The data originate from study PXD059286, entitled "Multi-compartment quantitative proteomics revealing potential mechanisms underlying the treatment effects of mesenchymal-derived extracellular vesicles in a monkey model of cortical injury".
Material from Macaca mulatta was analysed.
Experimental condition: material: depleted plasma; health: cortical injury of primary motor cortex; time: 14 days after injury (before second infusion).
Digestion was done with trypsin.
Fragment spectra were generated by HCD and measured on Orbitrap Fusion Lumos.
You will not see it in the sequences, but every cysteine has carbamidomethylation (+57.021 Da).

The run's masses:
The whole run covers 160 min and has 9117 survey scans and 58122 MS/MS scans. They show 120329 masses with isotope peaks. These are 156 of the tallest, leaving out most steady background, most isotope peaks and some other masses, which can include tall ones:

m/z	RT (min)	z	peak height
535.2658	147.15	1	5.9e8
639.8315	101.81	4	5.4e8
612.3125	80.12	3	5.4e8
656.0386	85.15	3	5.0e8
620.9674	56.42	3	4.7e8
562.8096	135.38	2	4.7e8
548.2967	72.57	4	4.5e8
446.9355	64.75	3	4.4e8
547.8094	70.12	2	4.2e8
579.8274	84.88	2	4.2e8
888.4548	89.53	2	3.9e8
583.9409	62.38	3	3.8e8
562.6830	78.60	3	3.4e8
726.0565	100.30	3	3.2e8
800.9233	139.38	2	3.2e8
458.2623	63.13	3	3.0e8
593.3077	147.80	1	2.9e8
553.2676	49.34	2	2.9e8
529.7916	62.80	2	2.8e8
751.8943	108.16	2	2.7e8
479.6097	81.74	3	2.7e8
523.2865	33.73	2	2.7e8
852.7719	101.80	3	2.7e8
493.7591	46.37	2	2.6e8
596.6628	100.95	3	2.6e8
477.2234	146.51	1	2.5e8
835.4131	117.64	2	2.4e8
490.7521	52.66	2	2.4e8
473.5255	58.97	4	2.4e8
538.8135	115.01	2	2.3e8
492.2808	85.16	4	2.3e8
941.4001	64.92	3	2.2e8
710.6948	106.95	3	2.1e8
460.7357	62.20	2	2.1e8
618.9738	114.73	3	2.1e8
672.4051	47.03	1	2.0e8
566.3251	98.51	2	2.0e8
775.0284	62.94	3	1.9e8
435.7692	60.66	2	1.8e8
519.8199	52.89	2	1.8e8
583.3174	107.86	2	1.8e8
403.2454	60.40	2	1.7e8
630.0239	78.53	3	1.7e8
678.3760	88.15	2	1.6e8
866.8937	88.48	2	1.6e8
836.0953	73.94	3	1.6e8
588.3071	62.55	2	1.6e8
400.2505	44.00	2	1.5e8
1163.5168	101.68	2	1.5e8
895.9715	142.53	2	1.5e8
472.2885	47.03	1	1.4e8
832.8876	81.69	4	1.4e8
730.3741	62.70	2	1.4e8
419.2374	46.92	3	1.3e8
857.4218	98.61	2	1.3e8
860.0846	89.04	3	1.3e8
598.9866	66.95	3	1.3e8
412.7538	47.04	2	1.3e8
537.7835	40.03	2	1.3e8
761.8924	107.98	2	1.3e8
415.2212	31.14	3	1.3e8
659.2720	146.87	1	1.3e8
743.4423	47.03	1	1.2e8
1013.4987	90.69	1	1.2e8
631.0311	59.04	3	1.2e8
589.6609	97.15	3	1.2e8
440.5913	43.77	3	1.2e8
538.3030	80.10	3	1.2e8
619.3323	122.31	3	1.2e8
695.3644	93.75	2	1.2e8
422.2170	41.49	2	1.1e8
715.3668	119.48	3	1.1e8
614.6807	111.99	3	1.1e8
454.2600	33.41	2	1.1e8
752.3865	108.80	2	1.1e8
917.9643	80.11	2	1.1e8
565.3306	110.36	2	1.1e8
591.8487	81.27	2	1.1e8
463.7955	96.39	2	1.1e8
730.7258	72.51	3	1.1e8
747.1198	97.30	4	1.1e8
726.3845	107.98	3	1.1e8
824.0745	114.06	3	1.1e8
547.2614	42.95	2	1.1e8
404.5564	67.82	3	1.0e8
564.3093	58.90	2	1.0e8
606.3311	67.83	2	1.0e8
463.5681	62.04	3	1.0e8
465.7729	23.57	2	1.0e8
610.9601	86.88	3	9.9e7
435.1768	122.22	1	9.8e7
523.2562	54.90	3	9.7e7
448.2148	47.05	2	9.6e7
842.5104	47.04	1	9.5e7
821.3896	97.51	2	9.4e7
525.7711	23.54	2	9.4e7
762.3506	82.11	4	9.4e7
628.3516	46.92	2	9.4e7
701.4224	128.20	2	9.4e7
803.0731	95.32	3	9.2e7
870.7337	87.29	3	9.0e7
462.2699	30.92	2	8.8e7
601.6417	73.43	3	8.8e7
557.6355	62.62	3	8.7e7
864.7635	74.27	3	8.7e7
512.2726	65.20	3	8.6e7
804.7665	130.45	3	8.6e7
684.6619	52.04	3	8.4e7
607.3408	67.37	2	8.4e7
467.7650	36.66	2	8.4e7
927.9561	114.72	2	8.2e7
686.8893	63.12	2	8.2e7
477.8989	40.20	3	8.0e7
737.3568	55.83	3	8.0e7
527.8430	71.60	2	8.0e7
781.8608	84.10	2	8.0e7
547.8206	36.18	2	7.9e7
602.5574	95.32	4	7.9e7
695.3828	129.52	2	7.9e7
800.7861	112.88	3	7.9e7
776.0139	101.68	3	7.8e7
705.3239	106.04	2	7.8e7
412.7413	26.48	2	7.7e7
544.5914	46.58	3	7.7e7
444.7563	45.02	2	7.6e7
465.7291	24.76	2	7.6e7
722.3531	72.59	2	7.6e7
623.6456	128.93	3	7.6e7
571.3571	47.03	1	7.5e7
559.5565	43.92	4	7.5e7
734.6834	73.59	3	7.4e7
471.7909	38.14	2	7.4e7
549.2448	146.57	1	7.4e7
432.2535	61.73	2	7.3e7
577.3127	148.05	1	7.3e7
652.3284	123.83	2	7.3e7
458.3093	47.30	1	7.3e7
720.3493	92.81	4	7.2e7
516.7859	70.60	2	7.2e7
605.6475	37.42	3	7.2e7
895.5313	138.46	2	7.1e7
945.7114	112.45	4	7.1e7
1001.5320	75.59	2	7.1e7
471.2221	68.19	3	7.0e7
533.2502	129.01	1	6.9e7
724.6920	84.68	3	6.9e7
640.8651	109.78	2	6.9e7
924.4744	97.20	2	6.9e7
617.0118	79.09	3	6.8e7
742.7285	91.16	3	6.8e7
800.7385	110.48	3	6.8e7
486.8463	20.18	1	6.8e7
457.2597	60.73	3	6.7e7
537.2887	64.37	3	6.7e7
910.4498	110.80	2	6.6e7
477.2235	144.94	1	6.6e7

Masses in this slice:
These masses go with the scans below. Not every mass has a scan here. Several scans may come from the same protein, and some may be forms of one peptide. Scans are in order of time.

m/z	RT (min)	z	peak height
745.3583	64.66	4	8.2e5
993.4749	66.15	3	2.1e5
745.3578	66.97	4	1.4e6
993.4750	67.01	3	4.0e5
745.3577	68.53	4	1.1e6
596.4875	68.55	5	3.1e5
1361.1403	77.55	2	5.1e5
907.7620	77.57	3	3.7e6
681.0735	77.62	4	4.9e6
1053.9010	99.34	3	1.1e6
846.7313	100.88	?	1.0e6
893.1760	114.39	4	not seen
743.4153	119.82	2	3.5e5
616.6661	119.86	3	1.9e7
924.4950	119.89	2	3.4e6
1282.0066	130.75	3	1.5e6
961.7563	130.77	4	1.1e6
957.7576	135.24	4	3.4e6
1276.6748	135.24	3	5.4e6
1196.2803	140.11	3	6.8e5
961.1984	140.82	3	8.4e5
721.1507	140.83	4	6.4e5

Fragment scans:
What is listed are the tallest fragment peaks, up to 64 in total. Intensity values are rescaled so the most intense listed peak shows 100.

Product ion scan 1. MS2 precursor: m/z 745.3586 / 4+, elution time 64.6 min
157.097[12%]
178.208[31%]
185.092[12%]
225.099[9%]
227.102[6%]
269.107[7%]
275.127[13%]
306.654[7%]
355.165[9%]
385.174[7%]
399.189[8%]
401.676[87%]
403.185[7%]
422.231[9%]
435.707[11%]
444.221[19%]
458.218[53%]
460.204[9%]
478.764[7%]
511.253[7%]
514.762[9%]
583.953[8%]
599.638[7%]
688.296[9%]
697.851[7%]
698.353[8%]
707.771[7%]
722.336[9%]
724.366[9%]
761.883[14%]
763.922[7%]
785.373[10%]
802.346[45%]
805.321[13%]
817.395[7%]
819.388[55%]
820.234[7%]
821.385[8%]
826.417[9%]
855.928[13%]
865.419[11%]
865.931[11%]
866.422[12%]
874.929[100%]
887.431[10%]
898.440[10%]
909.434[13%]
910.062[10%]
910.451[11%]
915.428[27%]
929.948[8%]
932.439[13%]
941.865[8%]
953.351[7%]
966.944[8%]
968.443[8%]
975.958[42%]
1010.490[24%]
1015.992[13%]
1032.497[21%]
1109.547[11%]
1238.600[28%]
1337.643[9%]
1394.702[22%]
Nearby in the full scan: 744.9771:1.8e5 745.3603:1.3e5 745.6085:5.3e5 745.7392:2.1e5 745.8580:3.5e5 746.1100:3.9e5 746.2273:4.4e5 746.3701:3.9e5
Fragment annotation: 157.097 int(GV), 227.102 int(PE), 275.127 b2, 355.165 int(PEQ), 385.174 b3-H2O, 401.676 b7++, 403.185 b3, 458.218 b8++, 460.204 b4, 511.253 int(PEQGV), 514.762 b9++, 688.296 b6, 697.851 y12++, 698.353 y12++ isotope, 724.366 y5, 761.883 y13++, 802.346 b7, 817.395 y14-H2O++, 821.385 b15++, 865.931 y15-H2O++, 866.422 y15-NH3++, 874.929 y15++, 887.431 a8, 909.434 y7, 915.428 b8, 932.439 y16++, 966.944 y17-H2O++, 975.958 y17++, 1010.490 y8, 1032.497 y18++, 1109.547 y9, 1238.600 y10, 1394.702 y12
Suggested sequence: HHQGPMNLLSDPEQGVEVTGQYEREK [high]
Source protein: Inter-alpha-trypsin inhibitor heavy chain 4 (ITIH4, F7GAF7)

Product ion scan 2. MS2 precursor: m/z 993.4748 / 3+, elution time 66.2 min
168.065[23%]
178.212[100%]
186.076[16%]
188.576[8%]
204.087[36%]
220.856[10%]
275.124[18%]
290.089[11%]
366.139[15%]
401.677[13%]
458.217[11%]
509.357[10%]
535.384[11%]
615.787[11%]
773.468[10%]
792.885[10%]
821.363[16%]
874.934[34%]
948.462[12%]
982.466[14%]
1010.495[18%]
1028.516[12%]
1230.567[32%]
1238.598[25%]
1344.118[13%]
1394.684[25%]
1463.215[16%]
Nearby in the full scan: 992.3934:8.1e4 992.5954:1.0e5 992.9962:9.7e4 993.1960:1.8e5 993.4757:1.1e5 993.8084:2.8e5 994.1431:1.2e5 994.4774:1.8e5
Same neutral mass as scan 1, at another charge, but 2 min later. Recurring here: scan 1's b2, b7++, b8++, y8, y10, y12 and y15++.
Fragment annotation: 275.124 b2, 401.677 b7++, 458.217 b8++, 615.787 b11++, 821.363 b15++, 874.934 y15++, 1010.495 y8, 1028.516 b9, 1230.567 b11, 1238.598 y10, 1344.118 y24-NH3++, 1394.684 y12
Suggested sequence: HHQGPMNLLSDPEQGVEVTGQYEREK [fairly high]
Source protein: Inter-alpha-trypsin inhibitor heavy chain 4 (ITIH4, F7GAF7)

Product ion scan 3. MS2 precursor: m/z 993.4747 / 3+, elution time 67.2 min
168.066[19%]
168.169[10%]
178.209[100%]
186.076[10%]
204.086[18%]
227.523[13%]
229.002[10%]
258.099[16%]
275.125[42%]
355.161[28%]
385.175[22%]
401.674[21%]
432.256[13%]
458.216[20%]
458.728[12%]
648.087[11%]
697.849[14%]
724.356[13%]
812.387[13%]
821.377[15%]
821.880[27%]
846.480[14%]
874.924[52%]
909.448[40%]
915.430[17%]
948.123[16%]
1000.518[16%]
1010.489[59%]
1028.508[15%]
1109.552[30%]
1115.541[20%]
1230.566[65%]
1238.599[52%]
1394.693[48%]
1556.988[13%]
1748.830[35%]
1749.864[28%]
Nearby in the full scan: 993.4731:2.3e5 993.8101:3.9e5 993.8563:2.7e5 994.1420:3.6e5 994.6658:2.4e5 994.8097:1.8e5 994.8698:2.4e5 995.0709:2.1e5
Same precursor as scan 2. The peaks in common include that scan's b8++, b9, b11, b15++, y8, y10, y12 and y15++.
Fragment annotation: 275.125 b2, 355.161 int(PEQ), 385.175 b3-H2O, 401.674 b7++, 432.256 y3, 458.216 b8++, 697.849 y12++, 724.356 y5, 821.377 b15++, 821.880 b15++ isotope, 874.924 y15++, 909.448 y7, 915.430 b8, 1000.518 a9, 1010.489 y8, 1028.508 b9, 1109.552 y9, 1115.541 b10, 1230.566 b11, 1238.599 y10, 1394.693 y12, 1748.830 y15
Suggested sequence: HHQGPMNLLSDPEQGVEVTGQYEREK [high]
Source protein: Inter-alpha-trypsin inhibitor heavy chain 4 (ITIH4, F7GAF7)

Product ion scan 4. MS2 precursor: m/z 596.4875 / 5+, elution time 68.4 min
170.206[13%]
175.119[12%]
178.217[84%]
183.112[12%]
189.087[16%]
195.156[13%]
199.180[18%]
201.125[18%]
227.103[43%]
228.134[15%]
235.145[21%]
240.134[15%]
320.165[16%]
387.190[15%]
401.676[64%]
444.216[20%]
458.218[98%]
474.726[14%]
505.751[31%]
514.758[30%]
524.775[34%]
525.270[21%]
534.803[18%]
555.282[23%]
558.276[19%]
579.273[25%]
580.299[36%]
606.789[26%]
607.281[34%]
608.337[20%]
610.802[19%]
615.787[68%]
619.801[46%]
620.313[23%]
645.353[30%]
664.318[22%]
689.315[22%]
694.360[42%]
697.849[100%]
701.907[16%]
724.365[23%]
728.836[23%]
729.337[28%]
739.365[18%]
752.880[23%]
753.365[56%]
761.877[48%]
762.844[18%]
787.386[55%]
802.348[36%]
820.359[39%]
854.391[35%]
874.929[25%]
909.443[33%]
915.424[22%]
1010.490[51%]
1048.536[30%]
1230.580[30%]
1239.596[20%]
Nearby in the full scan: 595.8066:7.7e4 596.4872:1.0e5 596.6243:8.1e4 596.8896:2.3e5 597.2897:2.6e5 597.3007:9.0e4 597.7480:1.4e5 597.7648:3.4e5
The same neutral mass as scan 3, at another charge. Recurring here: scan 3's b8, b8++, b11, y5, y7, y8, y12++ and y15++.
Fragment annotation: 183.112 int(LS-H2O), 201.125 int(LS), 227.103 int(PE), 228.134 int(NL), 387.190 int(EVTG), 401.676 b7++, 458.218 b8++, 505.751 y8++, 514.758 b9++, 555.282 y9++, 558.276 b10++, 606.789 b11-H2O++, 607.281 b11-NH3++, 610.802 y10-H2O++, 615.787 b11++, 619.801 y10++, 664.318 b12++, 697.849 y12++, 724.365 y5, 728.836 b13++, 729.337 b13++ isotope, 752.880 y13-H2O++, 753.365 y13-NH3++, 761.877 y13++, 802.348 b7, 874.929 y15++, 909.443 y7, 915.424 b8, 1010.490 y8, 1230.580 b11
Suggested sequence: HHQGPMNLLSDPEQGVEVTGQYEREK [high]
Source protein: Inter-alpha-trypsin inhibitor heavy chain 4 (ITIH4, F7GAF7)

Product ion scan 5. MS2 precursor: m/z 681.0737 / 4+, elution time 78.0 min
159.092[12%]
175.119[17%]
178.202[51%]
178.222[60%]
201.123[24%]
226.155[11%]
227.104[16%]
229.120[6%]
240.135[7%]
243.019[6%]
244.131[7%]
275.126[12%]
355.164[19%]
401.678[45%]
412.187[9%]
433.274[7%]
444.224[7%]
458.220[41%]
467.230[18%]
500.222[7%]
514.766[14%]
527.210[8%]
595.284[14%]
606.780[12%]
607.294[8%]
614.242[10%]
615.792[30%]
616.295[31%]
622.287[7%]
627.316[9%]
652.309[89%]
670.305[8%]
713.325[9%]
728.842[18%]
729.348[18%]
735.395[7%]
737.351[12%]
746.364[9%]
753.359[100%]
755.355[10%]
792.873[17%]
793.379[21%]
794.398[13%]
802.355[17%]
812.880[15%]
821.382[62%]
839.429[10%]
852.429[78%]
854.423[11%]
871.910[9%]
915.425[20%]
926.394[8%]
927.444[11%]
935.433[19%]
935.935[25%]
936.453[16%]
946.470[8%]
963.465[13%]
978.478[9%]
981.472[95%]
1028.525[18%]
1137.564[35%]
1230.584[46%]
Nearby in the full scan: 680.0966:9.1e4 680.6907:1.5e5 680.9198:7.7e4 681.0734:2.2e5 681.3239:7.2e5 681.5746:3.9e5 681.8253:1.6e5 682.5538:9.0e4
Compared with scan 4, the neutral mass is about 257.14 Da lighter. The peaks in common include that scan's b7, b7++, b8, b8++, b9++, b11, b11++ and b13++. Shifted by that mass, divided by the ion's charge: scan 4's y5 to 467.230 (y3 here), y7 to 652.309 (y5 here), y8 to 753.359 (y6 here), y15++ to 746.364 (y13++ here).
Fragment annotation: 175.119 y1, 201.123 int(LS), 227.104 int(PE), 229.120 int(VE), 275.126 b2, 355.164 int(PEQ), 401.678 b7++, 412.187 int(PEQG), 458.220 b8++, 467.230 y3, 514.766 b9++, 595.284 y4, 615.792 b11++, 616.295 b11++ isotope, 652.309 y5, 728.842 b13++, 729.348 b13++ isotope, 737.351 y13-H2O++, 746.364 y13++, 753.359 y6, 792.873 b14++, 793.379 b14++ isotope, 802.355 b7, 821.382 b15++, 852.429 y7, 915.425 b8, 935.433 b17++, 935.935 b17++ isotope, 963.465 y8-H2O, 981.472 y8, 1028.525 b9, 1137.564 y10, 1230.584 b11
Suggested sequence: HHQGPMNLLSDPEQGVEVTGQYER [high]
Source protein: Inter-alpha-trypsin inhibitor heavy chain 4 (ITIH4, F7GAF7)

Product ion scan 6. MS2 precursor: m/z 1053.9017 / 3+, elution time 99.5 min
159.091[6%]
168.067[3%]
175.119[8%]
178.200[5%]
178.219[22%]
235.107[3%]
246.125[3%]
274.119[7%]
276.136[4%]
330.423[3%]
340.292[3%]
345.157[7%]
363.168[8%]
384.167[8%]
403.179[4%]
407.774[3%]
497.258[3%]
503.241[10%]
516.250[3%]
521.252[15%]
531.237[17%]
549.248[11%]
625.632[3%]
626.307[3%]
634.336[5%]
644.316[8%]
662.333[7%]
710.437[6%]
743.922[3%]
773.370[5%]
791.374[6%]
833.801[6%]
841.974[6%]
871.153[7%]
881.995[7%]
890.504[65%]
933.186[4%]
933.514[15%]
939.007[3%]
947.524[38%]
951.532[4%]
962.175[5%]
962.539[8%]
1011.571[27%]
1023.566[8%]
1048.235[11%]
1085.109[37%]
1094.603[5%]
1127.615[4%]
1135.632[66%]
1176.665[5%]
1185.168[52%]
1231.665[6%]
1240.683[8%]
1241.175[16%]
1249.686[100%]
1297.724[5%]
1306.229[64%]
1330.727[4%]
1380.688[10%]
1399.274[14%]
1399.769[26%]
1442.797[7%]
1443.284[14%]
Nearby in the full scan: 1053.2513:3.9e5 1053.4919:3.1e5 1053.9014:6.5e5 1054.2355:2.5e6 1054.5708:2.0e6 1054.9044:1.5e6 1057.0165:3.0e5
Fragment annotation: 159.091 imm(W), 175.119 y1, 235.107 int(FS), 246.125 int(SW-CO), 274.119 int(SW), 276.136 b3, 345.157 b4-H2O, 363.168 b4, 516.250 int(SWIE), 521.252 a5, 531.237 b5-H2O, 549.248 b5, 634.336 a6, 644.316 b6-H2O, 662.333 b6, 710.437 y6, 743.922 y13++, 773.370 b7-H2O, 791.374 b7, 841.974 y15++, 881.995 y16-NH3++, 890.504 y16++, 939.007 y17-NH3++, 947.524 y17++, 1011.571 y18++, 1023.566 y9, 1048.235 p-NH3+++, 1085.109 y19++, 1094.603 y10, 1135.632 y20++, 1176.665 y21-NH3++, 1185.168 y21++, 1231.665 y11, 1240.683 y22-H2O++, 1241.175 y22-NH3++, 1249.686 y22++, 1297.724 y23-NH3++, 1306.229 y23++, 1330.727 y12, 1380.688 b12, 1399.274 y24++, 1399.769 y24++ isotope, 1442.797 y25++
Suggested sequence: AGFSWIEVTFKNPPVRVHASPEHVVVTR [high]
Source protein: Inter-alpha-trypsin inhibitor heavy chain 4 (ITIH4, F7GAF7)

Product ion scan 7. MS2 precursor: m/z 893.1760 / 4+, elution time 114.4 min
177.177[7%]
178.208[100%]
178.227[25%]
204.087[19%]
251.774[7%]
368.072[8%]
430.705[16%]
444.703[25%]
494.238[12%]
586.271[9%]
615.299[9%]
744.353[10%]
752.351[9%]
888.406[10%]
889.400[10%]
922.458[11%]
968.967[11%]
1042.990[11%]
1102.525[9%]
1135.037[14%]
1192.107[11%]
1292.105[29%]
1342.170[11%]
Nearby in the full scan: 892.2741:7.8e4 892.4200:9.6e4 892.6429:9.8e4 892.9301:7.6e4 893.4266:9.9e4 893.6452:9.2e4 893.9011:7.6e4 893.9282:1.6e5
Fragment annotation: 444.703 b8++, 494.238 b9++, 586.271 b12-NH3++, 888.406 b8, 968.967 y17++, 1135.037 y20++, 1292.105 y24++
Suggested sequence: DTGRFSSHVGGSLGQFYQEVLWGSPAASDDSRR [low]
Source protein: Inter-alpha-trypsin inhibitor heavy chain 4 (ITIH4, F7GAF7), if the peptide is right

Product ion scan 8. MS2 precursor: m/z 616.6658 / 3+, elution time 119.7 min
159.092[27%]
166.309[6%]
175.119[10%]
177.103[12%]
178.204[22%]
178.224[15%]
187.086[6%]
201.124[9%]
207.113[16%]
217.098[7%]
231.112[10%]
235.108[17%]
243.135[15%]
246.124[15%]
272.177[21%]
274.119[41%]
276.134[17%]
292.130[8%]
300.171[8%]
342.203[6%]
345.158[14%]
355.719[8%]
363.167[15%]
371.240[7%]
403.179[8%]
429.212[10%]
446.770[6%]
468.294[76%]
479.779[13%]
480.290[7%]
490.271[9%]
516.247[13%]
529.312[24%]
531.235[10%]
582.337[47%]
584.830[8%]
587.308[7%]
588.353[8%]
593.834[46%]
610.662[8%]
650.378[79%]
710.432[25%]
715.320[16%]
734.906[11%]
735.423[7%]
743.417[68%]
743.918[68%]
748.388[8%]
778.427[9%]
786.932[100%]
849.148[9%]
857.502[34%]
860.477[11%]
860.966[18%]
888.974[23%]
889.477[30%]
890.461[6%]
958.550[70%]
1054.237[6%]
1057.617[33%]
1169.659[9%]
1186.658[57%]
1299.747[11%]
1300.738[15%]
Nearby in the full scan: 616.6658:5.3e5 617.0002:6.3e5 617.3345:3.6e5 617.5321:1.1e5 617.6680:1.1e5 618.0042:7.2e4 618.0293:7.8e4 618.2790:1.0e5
Relative to scan 6, this peptide measures about 1311.71 Da lighter. Shared peaks include that scan's b3, b4 and y1. Moved by the same mass, divided by the ion's charge: scan 6's y18++ to 355.719 (y6++ here), y20++ to 479.779 (y8++ here), y21++ to 529.312 (y9++ here), y22++ to 593.834 (y10++ here), y23++ to 650.378 (y11++ here).
Fragment annotation: 159.092 imm(W), 175.119 y1, 201.124 int(VT), 207.113 int(FS-CO), 217.098 int(FS-H2O), 235.108 int(FS), 243.135 int(IE), 246.124 int(SW-CO), 272.177 int(WI-CO), 274.119 int(SW), 276.134 b3, 292.130 int(GFS), 300.171 int(WI), 342.203 int(IEV), 345.158 b4-H2O, 355.719 y6++, 363.167 b4, 371.240 y3, 429.212 int(WIE), 468.294 y4, 479.779 y8++, 516.247 int(SWIE), 529.312 y9++, 531.235 b5-H2O, 582.337 y5, 584.830 y10-H2O++, 593.834 y10++, 610.662 p-H2O+++, 650.378 y11++, 710.432 y6, 734.906 y12-NH3++, 743.417 y12++, 743.918 y12++ isotope, 786.932 y13++, 857.502 y7, 888.974 y15++, 889.477 y15++ isotope, 958.550 y8, 1057.617 y9, 1186.658 y10, 1299.747 y11
Suggested sequence: AGFSWIEVTFKNPPVR [high]
Source protein: Inter-alpha-trypsin inhibitor heavy chain 4 (ITIH4, F7GAF7)

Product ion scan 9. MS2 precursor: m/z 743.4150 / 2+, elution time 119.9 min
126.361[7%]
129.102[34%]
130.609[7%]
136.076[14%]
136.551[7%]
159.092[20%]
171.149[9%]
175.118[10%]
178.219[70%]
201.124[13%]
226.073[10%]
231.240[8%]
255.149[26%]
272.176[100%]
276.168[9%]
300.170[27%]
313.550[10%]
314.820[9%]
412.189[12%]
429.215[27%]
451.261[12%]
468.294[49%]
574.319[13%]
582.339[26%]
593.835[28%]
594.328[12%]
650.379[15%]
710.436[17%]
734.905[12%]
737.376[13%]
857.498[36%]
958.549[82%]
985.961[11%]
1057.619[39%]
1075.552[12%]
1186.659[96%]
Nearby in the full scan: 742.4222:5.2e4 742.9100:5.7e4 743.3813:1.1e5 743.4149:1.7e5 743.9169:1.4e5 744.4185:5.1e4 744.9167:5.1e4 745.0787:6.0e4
Compared with scan 8, this peptide measures about 362.16 Da lighter. Recurring here: scan 8's y5, y6, y7, y8, y9, y10, y10++ and y11++.
Fragment annotation: 159.092 imm(W), 175.118 y1, 201.124 int(VT), 272.176 a2, 300.170 b2, 429.215 b3, 451.261 y4-NH3, 468.294 y4, 582.339 y5, 593.835 y10++, 650.379 y11++, 710.436 y6, 734.905 p-NH3++, 857.498 y7, 958.549 y8, 1057.619 y9, 1186.659 y10
Suggested sequence: WIEVTFKNPPVR [high]
Source protein: Inter-alpha-trypsin inhibitor heavy chain 4 (ITIH4, F7GAF7)

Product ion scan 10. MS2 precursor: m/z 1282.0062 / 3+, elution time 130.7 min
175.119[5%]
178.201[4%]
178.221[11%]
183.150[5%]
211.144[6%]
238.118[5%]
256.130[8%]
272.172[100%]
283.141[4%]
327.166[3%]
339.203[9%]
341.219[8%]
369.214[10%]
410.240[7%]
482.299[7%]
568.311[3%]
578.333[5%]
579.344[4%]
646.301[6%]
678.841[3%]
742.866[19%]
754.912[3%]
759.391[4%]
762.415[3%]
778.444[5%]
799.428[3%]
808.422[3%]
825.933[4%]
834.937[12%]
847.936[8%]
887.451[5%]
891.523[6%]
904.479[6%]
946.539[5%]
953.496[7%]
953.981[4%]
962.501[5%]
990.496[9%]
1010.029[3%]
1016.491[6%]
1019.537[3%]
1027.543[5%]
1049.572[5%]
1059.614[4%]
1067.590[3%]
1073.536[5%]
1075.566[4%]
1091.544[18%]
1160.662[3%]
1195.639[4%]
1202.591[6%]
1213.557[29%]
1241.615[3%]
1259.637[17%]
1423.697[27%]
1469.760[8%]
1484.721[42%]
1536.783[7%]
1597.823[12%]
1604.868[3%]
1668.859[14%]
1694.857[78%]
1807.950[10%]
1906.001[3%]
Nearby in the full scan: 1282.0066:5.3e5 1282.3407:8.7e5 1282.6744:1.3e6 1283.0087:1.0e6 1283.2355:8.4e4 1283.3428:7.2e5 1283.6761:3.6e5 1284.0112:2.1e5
Fragment annotation: 175.119 y1, 183.150 int(PI-CO), 211.144 int(PI), 238.118 int(APS-H2O), 256.130 int(APS), 272.172 y2, 283.141 int(PGQ), 327.166 int(QTP), 339.203 int(PIQ), 369.214 int(PSAI), 410.240 int(APIQ), 482.299 int(PSAIL), 578.333 int(PAPIQA), 646.301 y5, 678.841 b13++, 742.866 y13++, 759.391 y6, 799.428 b15++, 825.933 b16-H2O++, 834.937 b16++, 847.936 y15++, 887.451 y7, 904.479 y16++, 953.496 b19-H2O++, 953.981 b19-NH3++, 962.501 b19++, 990.496 b9, 1010.029 b20-H2O++, 1016.491 y8, 1027.543 b10-CH4SO, 1073.536 b10-H2O, 1075.566 b21++, 1091.544 b10, 1195.639 b12-CH4SO, 1202.591 y10, 1241.615 b12-H2O, 1259.637 b12, 1469.760 b14, 1484.721 y13, 1597.823 b15, 1604.868 b16-CH4SO, 1668.859 b16, 1694.857 y15, 1807.950 y16, 1906.001 b19-H2O
Suggested sequence: IKEATM[+15.9949]TAQTPAPIQAPSAILPLPGQSVEQLCVDPR [high]
Source protein: Inter-alpha-trypsin inhibitor heavy chain 4 (ITIH4, F7GAF7)

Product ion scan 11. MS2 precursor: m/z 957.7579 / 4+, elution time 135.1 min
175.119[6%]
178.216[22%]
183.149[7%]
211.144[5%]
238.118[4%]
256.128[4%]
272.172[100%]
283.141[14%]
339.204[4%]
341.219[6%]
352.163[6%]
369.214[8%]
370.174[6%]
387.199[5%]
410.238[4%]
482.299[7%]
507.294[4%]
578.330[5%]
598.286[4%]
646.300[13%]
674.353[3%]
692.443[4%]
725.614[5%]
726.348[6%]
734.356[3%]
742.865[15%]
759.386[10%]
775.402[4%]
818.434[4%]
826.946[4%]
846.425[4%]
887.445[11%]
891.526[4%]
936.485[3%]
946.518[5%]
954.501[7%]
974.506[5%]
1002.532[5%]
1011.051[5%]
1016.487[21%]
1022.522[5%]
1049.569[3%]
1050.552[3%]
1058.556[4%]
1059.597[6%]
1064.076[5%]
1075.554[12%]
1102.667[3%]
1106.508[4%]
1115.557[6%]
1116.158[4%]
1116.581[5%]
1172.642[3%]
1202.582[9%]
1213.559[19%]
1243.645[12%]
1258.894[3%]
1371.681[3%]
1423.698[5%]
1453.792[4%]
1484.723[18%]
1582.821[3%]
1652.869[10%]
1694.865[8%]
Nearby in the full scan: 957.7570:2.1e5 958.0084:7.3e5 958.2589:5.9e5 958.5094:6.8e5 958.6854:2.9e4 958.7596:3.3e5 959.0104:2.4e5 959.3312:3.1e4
Relative to scan 10, the neutral mass is about 15.99 Da lighter. The peaks in common include scan 10's y5, y6, y7, y8, y10, y13, y13++ and y15. Moved by the same mass: scan 10's b9 to 974.506, b10 to 1075.554, b12 to 1243.645, b14 to 1453.792, b16 to 1652.869.
Fragment annotation: 175.119 y1, 183.149 int(PI-CO), 211.144 int(PI), 238.118 int(APS-H2O), 256.128 int(APS), 272.172 y2, 283.141 int(PGQ), 339.204 int(PIQ), 369.214 int(PSAI), 370.174 y3-NH3, 387.199 y3, 482.299 int(PSAIL), 507.294 int(PAPIQ), 578.330 int(PAPIQA), 598.286 int(PGQSVE), 646.300 y5, 674.353 b6, 734.356 y13-NH3++, 742.865 y13++, 759.386 y6, 775.402 b7, 818.434 b16-NH3++, 826.946 b16++, 846.425 b8, 887.445 y7, 954.501 b19++, 974.506 b9, 1002.532 b20-NH3++, 1011.051 b20++, 1016.487 y8, 1075.554 b10, 1115.557 y9, 1172.642 b23++, 1202.582 y10, 1243.645 b12, 1453.792 b14, 1484.723 y13, 1652.869 b16, 1694.865 y15
Suggested sequence: IKEATMTAQTPAPIQAPSAILPLPGQSVEQLCVDPR [high]
Source protein: Inter-alpha-trypsin inhibitor heavy chain 4 (ITIH4, F7GAF7)

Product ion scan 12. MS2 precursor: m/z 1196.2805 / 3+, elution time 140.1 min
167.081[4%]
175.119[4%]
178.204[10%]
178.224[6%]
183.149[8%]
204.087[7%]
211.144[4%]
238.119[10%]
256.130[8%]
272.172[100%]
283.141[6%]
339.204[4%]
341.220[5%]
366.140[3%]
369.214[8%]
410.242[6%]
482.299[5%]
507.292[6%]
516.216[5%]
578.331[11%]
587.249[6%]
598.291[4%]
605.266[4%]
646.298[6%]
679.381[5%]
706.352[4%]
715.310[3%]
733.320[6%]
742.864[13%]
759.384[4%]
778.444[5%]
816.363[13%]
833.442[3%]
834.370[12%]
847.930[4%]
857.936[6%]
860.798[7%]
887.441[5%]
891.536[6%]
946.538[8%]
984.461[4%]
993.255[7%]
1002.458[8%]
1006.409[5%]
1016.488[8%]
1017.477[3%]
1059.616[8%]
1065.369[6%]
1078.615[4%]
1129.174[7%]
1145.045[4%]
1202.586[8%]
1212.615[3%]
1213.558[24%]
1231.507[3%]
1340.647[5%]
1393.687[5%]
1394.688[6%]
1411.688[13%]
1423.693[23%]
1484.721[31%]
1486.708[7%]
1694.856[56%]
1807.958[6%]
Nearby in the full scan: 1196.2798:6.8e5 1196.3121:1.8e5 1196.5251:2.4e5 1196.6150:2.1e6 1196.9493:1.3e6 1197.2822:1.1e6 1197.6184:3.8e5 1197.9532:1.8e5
Relative to scan 11, this peptide measures about 241.18 Da lighter. Recurring here: that scan's y5, y6, y7, y8, y10, y13, y13++ and y15. Shifted by that mass: scan 11's b9 to 733.320 (b7 here), b10 to 834.370 (b8 here), b12 to 1002.458 (b10 here), b16 to 1411.688 (b14 here).
Fragment annotation: 175.119 y1, 183.149 int(PI-CO), 211.144 int(PI), 238.119 int(APS-H2O), 256.130 int(APS), 272.172 y2, 283.141 int(PGQ), 339.204 int(PIQ), 369.214 int(PSAI), 410.242 int(APIQ), 482.299 int(PSAIL), 507.292 int(PAPIQ), 516.216 b5-H2O, 578.331 int(PAPIQA), 587.249 b6-H2O, 605.266 b6, 646.298 y5, 715.310 b7-H2O, 733.320 b7, 742.864 y13++, 759.384 y6, 816.363 b8-H2O, 834.370 b8, 847.930 y15++, 887.441 y7, 1002.458 b10, 1016.488 y8, 1202.586 y10, 1340.647 b13, 1393.687 b14-H2O, 1394.688 b14-H2O isotope, 1411.688 b14, 1484.721 y13, 1694.856 y15, 1807.958 y16
Suggested sequence: EATMTAQTPAPIQAPSAILPLPGQSVEQLCVDPR [high]
Source protein: Inter-alpha-trypsin inhibitor heavy chain 4 (ITIH4, F7GAF7)

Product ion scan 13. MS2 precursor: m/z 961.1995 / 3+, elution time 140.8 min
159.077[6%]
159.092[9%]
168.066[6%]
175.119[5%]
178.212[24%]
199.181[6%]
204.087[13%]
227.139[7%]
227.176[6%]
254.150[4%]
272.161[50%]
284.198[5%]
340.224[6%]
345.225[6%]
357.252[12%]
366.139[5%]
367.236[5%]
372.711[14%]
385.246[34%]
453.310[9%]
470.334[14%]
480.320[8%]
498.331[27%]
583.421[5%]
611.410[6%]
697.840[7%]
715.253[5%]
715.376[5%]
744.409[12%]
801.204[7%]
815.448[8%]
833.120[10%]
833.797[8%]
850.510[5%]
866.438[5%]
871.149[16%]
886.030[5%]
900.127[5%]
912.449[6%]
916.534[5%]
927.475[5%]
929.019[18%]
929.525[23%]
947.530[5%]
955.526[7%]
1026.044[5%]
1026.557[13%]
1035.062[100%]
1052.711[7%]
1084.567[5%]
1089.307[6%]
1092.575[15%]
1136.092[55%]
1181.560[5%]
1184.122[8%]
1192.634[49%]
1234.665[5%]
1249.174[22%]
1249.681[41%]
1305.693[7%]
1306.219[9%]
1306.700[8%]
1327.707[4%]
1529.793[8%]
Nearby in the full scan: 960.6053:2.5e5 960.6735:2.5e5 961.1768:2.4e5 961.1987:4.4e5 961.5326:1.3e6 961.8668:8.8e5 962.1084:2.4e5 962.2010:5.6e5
Fragment annotation: 159.077 b2, 159.092 imm(W), 175.119 y1, 199.181 int(LL-CO), 227.176 int(LL), 254.150 b3-H2O, 272.161 b3, 284.198 int(GLL), 345.225 y3, 357.252 a4, 367.236 b4-H2O, 372.711 y7++, 385.246 b4, 470.334 a5, 480.320 b5-H2O, 498.331 b5, 583.421 a6, 611.410 b6, 744.409 y7, 815.448 y15++, 929.019 y17++, 929.525 y17++ isotope, 955.526 p-NH3+++, 1026.557 y19-NH3++, 1035.062 y19++, 1092.575 y20++, 1136.092 y21++, 1184.122 y22-NH3++, 1192.634 y22++, 1249.174 y23++, 1249.681 y23++ isotope
Suggested sequence: TGLLLLSDPDKVTIGLLSWDGRGEGLR [fairly high]
Source protein: Inter-alpha-trypsin inhibitor heavy chain 4 (ITIH4, F7GAF7)

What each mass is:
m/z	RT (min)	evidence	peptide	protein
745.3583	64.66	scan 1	HHQGPMNLLSDPEQGVEVTGQYEREK	ITIH4
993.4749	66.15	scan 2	HHQGPMNLLSDPEQGVEVTGQYEREK	ITIH4
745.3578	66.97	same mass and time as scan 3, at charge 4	HHQGPMNLLSDPEQGVEVTGQYEREK	ITIH4
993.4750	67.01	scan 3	HHQGPMNLLSDPEQGVEVTGQYEREK	ITIH4
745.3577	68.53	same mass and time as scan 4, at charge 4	HHQGPMNLLSDPEQGVEVTGQYEREK	ITIH4
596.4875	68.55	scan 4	HHQGPMNLLSDPEQGVEVTGQYEREK	ITIH4
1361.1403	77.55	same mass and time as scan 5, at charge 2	HHQGPMNLLSDPEQGVEVTGQYER	ITIH4
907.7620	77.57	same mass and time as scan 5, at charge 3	HHQGPMNLLSDPEQGVEVTGQYER	ITIH4
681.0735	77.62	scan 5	HHQGPMNLLSDPEQGVEVTGQYER	ITIH4
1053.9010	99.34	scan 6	AGFSWIEVTFKNPPVRVHASPEHVVVTR	ITIH4
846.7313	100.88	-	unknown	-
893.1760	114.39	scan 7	DTGRFSSHVGGSLGQFYQEVLWGSPAASDDSRR (uncertain)	ITIH4, if the peptide is right
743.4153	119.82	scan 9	WIEVTFKNPPVR	ITIH4
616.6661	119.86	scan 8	AGFSWIEVTFKNPPVR	ITIH4
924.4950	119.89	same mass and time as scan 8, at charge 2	AGFSWIEVTFKNPPVR	ITIH4
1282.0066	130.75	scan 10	IKEATM[+15.9949]TAQTPAPIQAPSAILPLPGQSVEQLCVDPR	ITIH4
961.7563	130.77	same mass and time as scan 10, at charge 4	IKEATM[+15.9949]TAQTPAPIQAPSAILPLPGQSVEQLCVDPR	ITIH4
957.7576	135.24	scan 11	IKEATMTAQTPAPIQAPSAILPLPGQSVEQLCVDPR	ITIH4
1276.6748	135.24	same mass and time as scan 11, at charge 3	IKEATMTAQTPAPIQAPSAILPLPGQSVEQLCVDPR	ITIH4
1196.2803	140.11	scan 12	EATMTAQTPAPIQAPSAILPLPGQSVEQLCVDPR	ITIH4
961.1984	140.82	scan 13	TGLLLLSDPDKVTIGLLSWDGRGEGLR	ITIH4
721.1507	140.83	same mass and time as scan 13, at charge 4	TGLLLLSDPDKVTIGLLSWDGRGEGLR	ITIH4

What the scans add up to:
- Scans 1, 2, 3, 4, 5, 6, 8, 9, 10, 11, 12 and 13: 8 peptides of Inter-alpha-trypsin inhibitor heavy chain 4 (ITIH4, F7GAF7). These scans cover residues 712-801 and 828-854 of its 926 residues. Scan 7 may belong here too.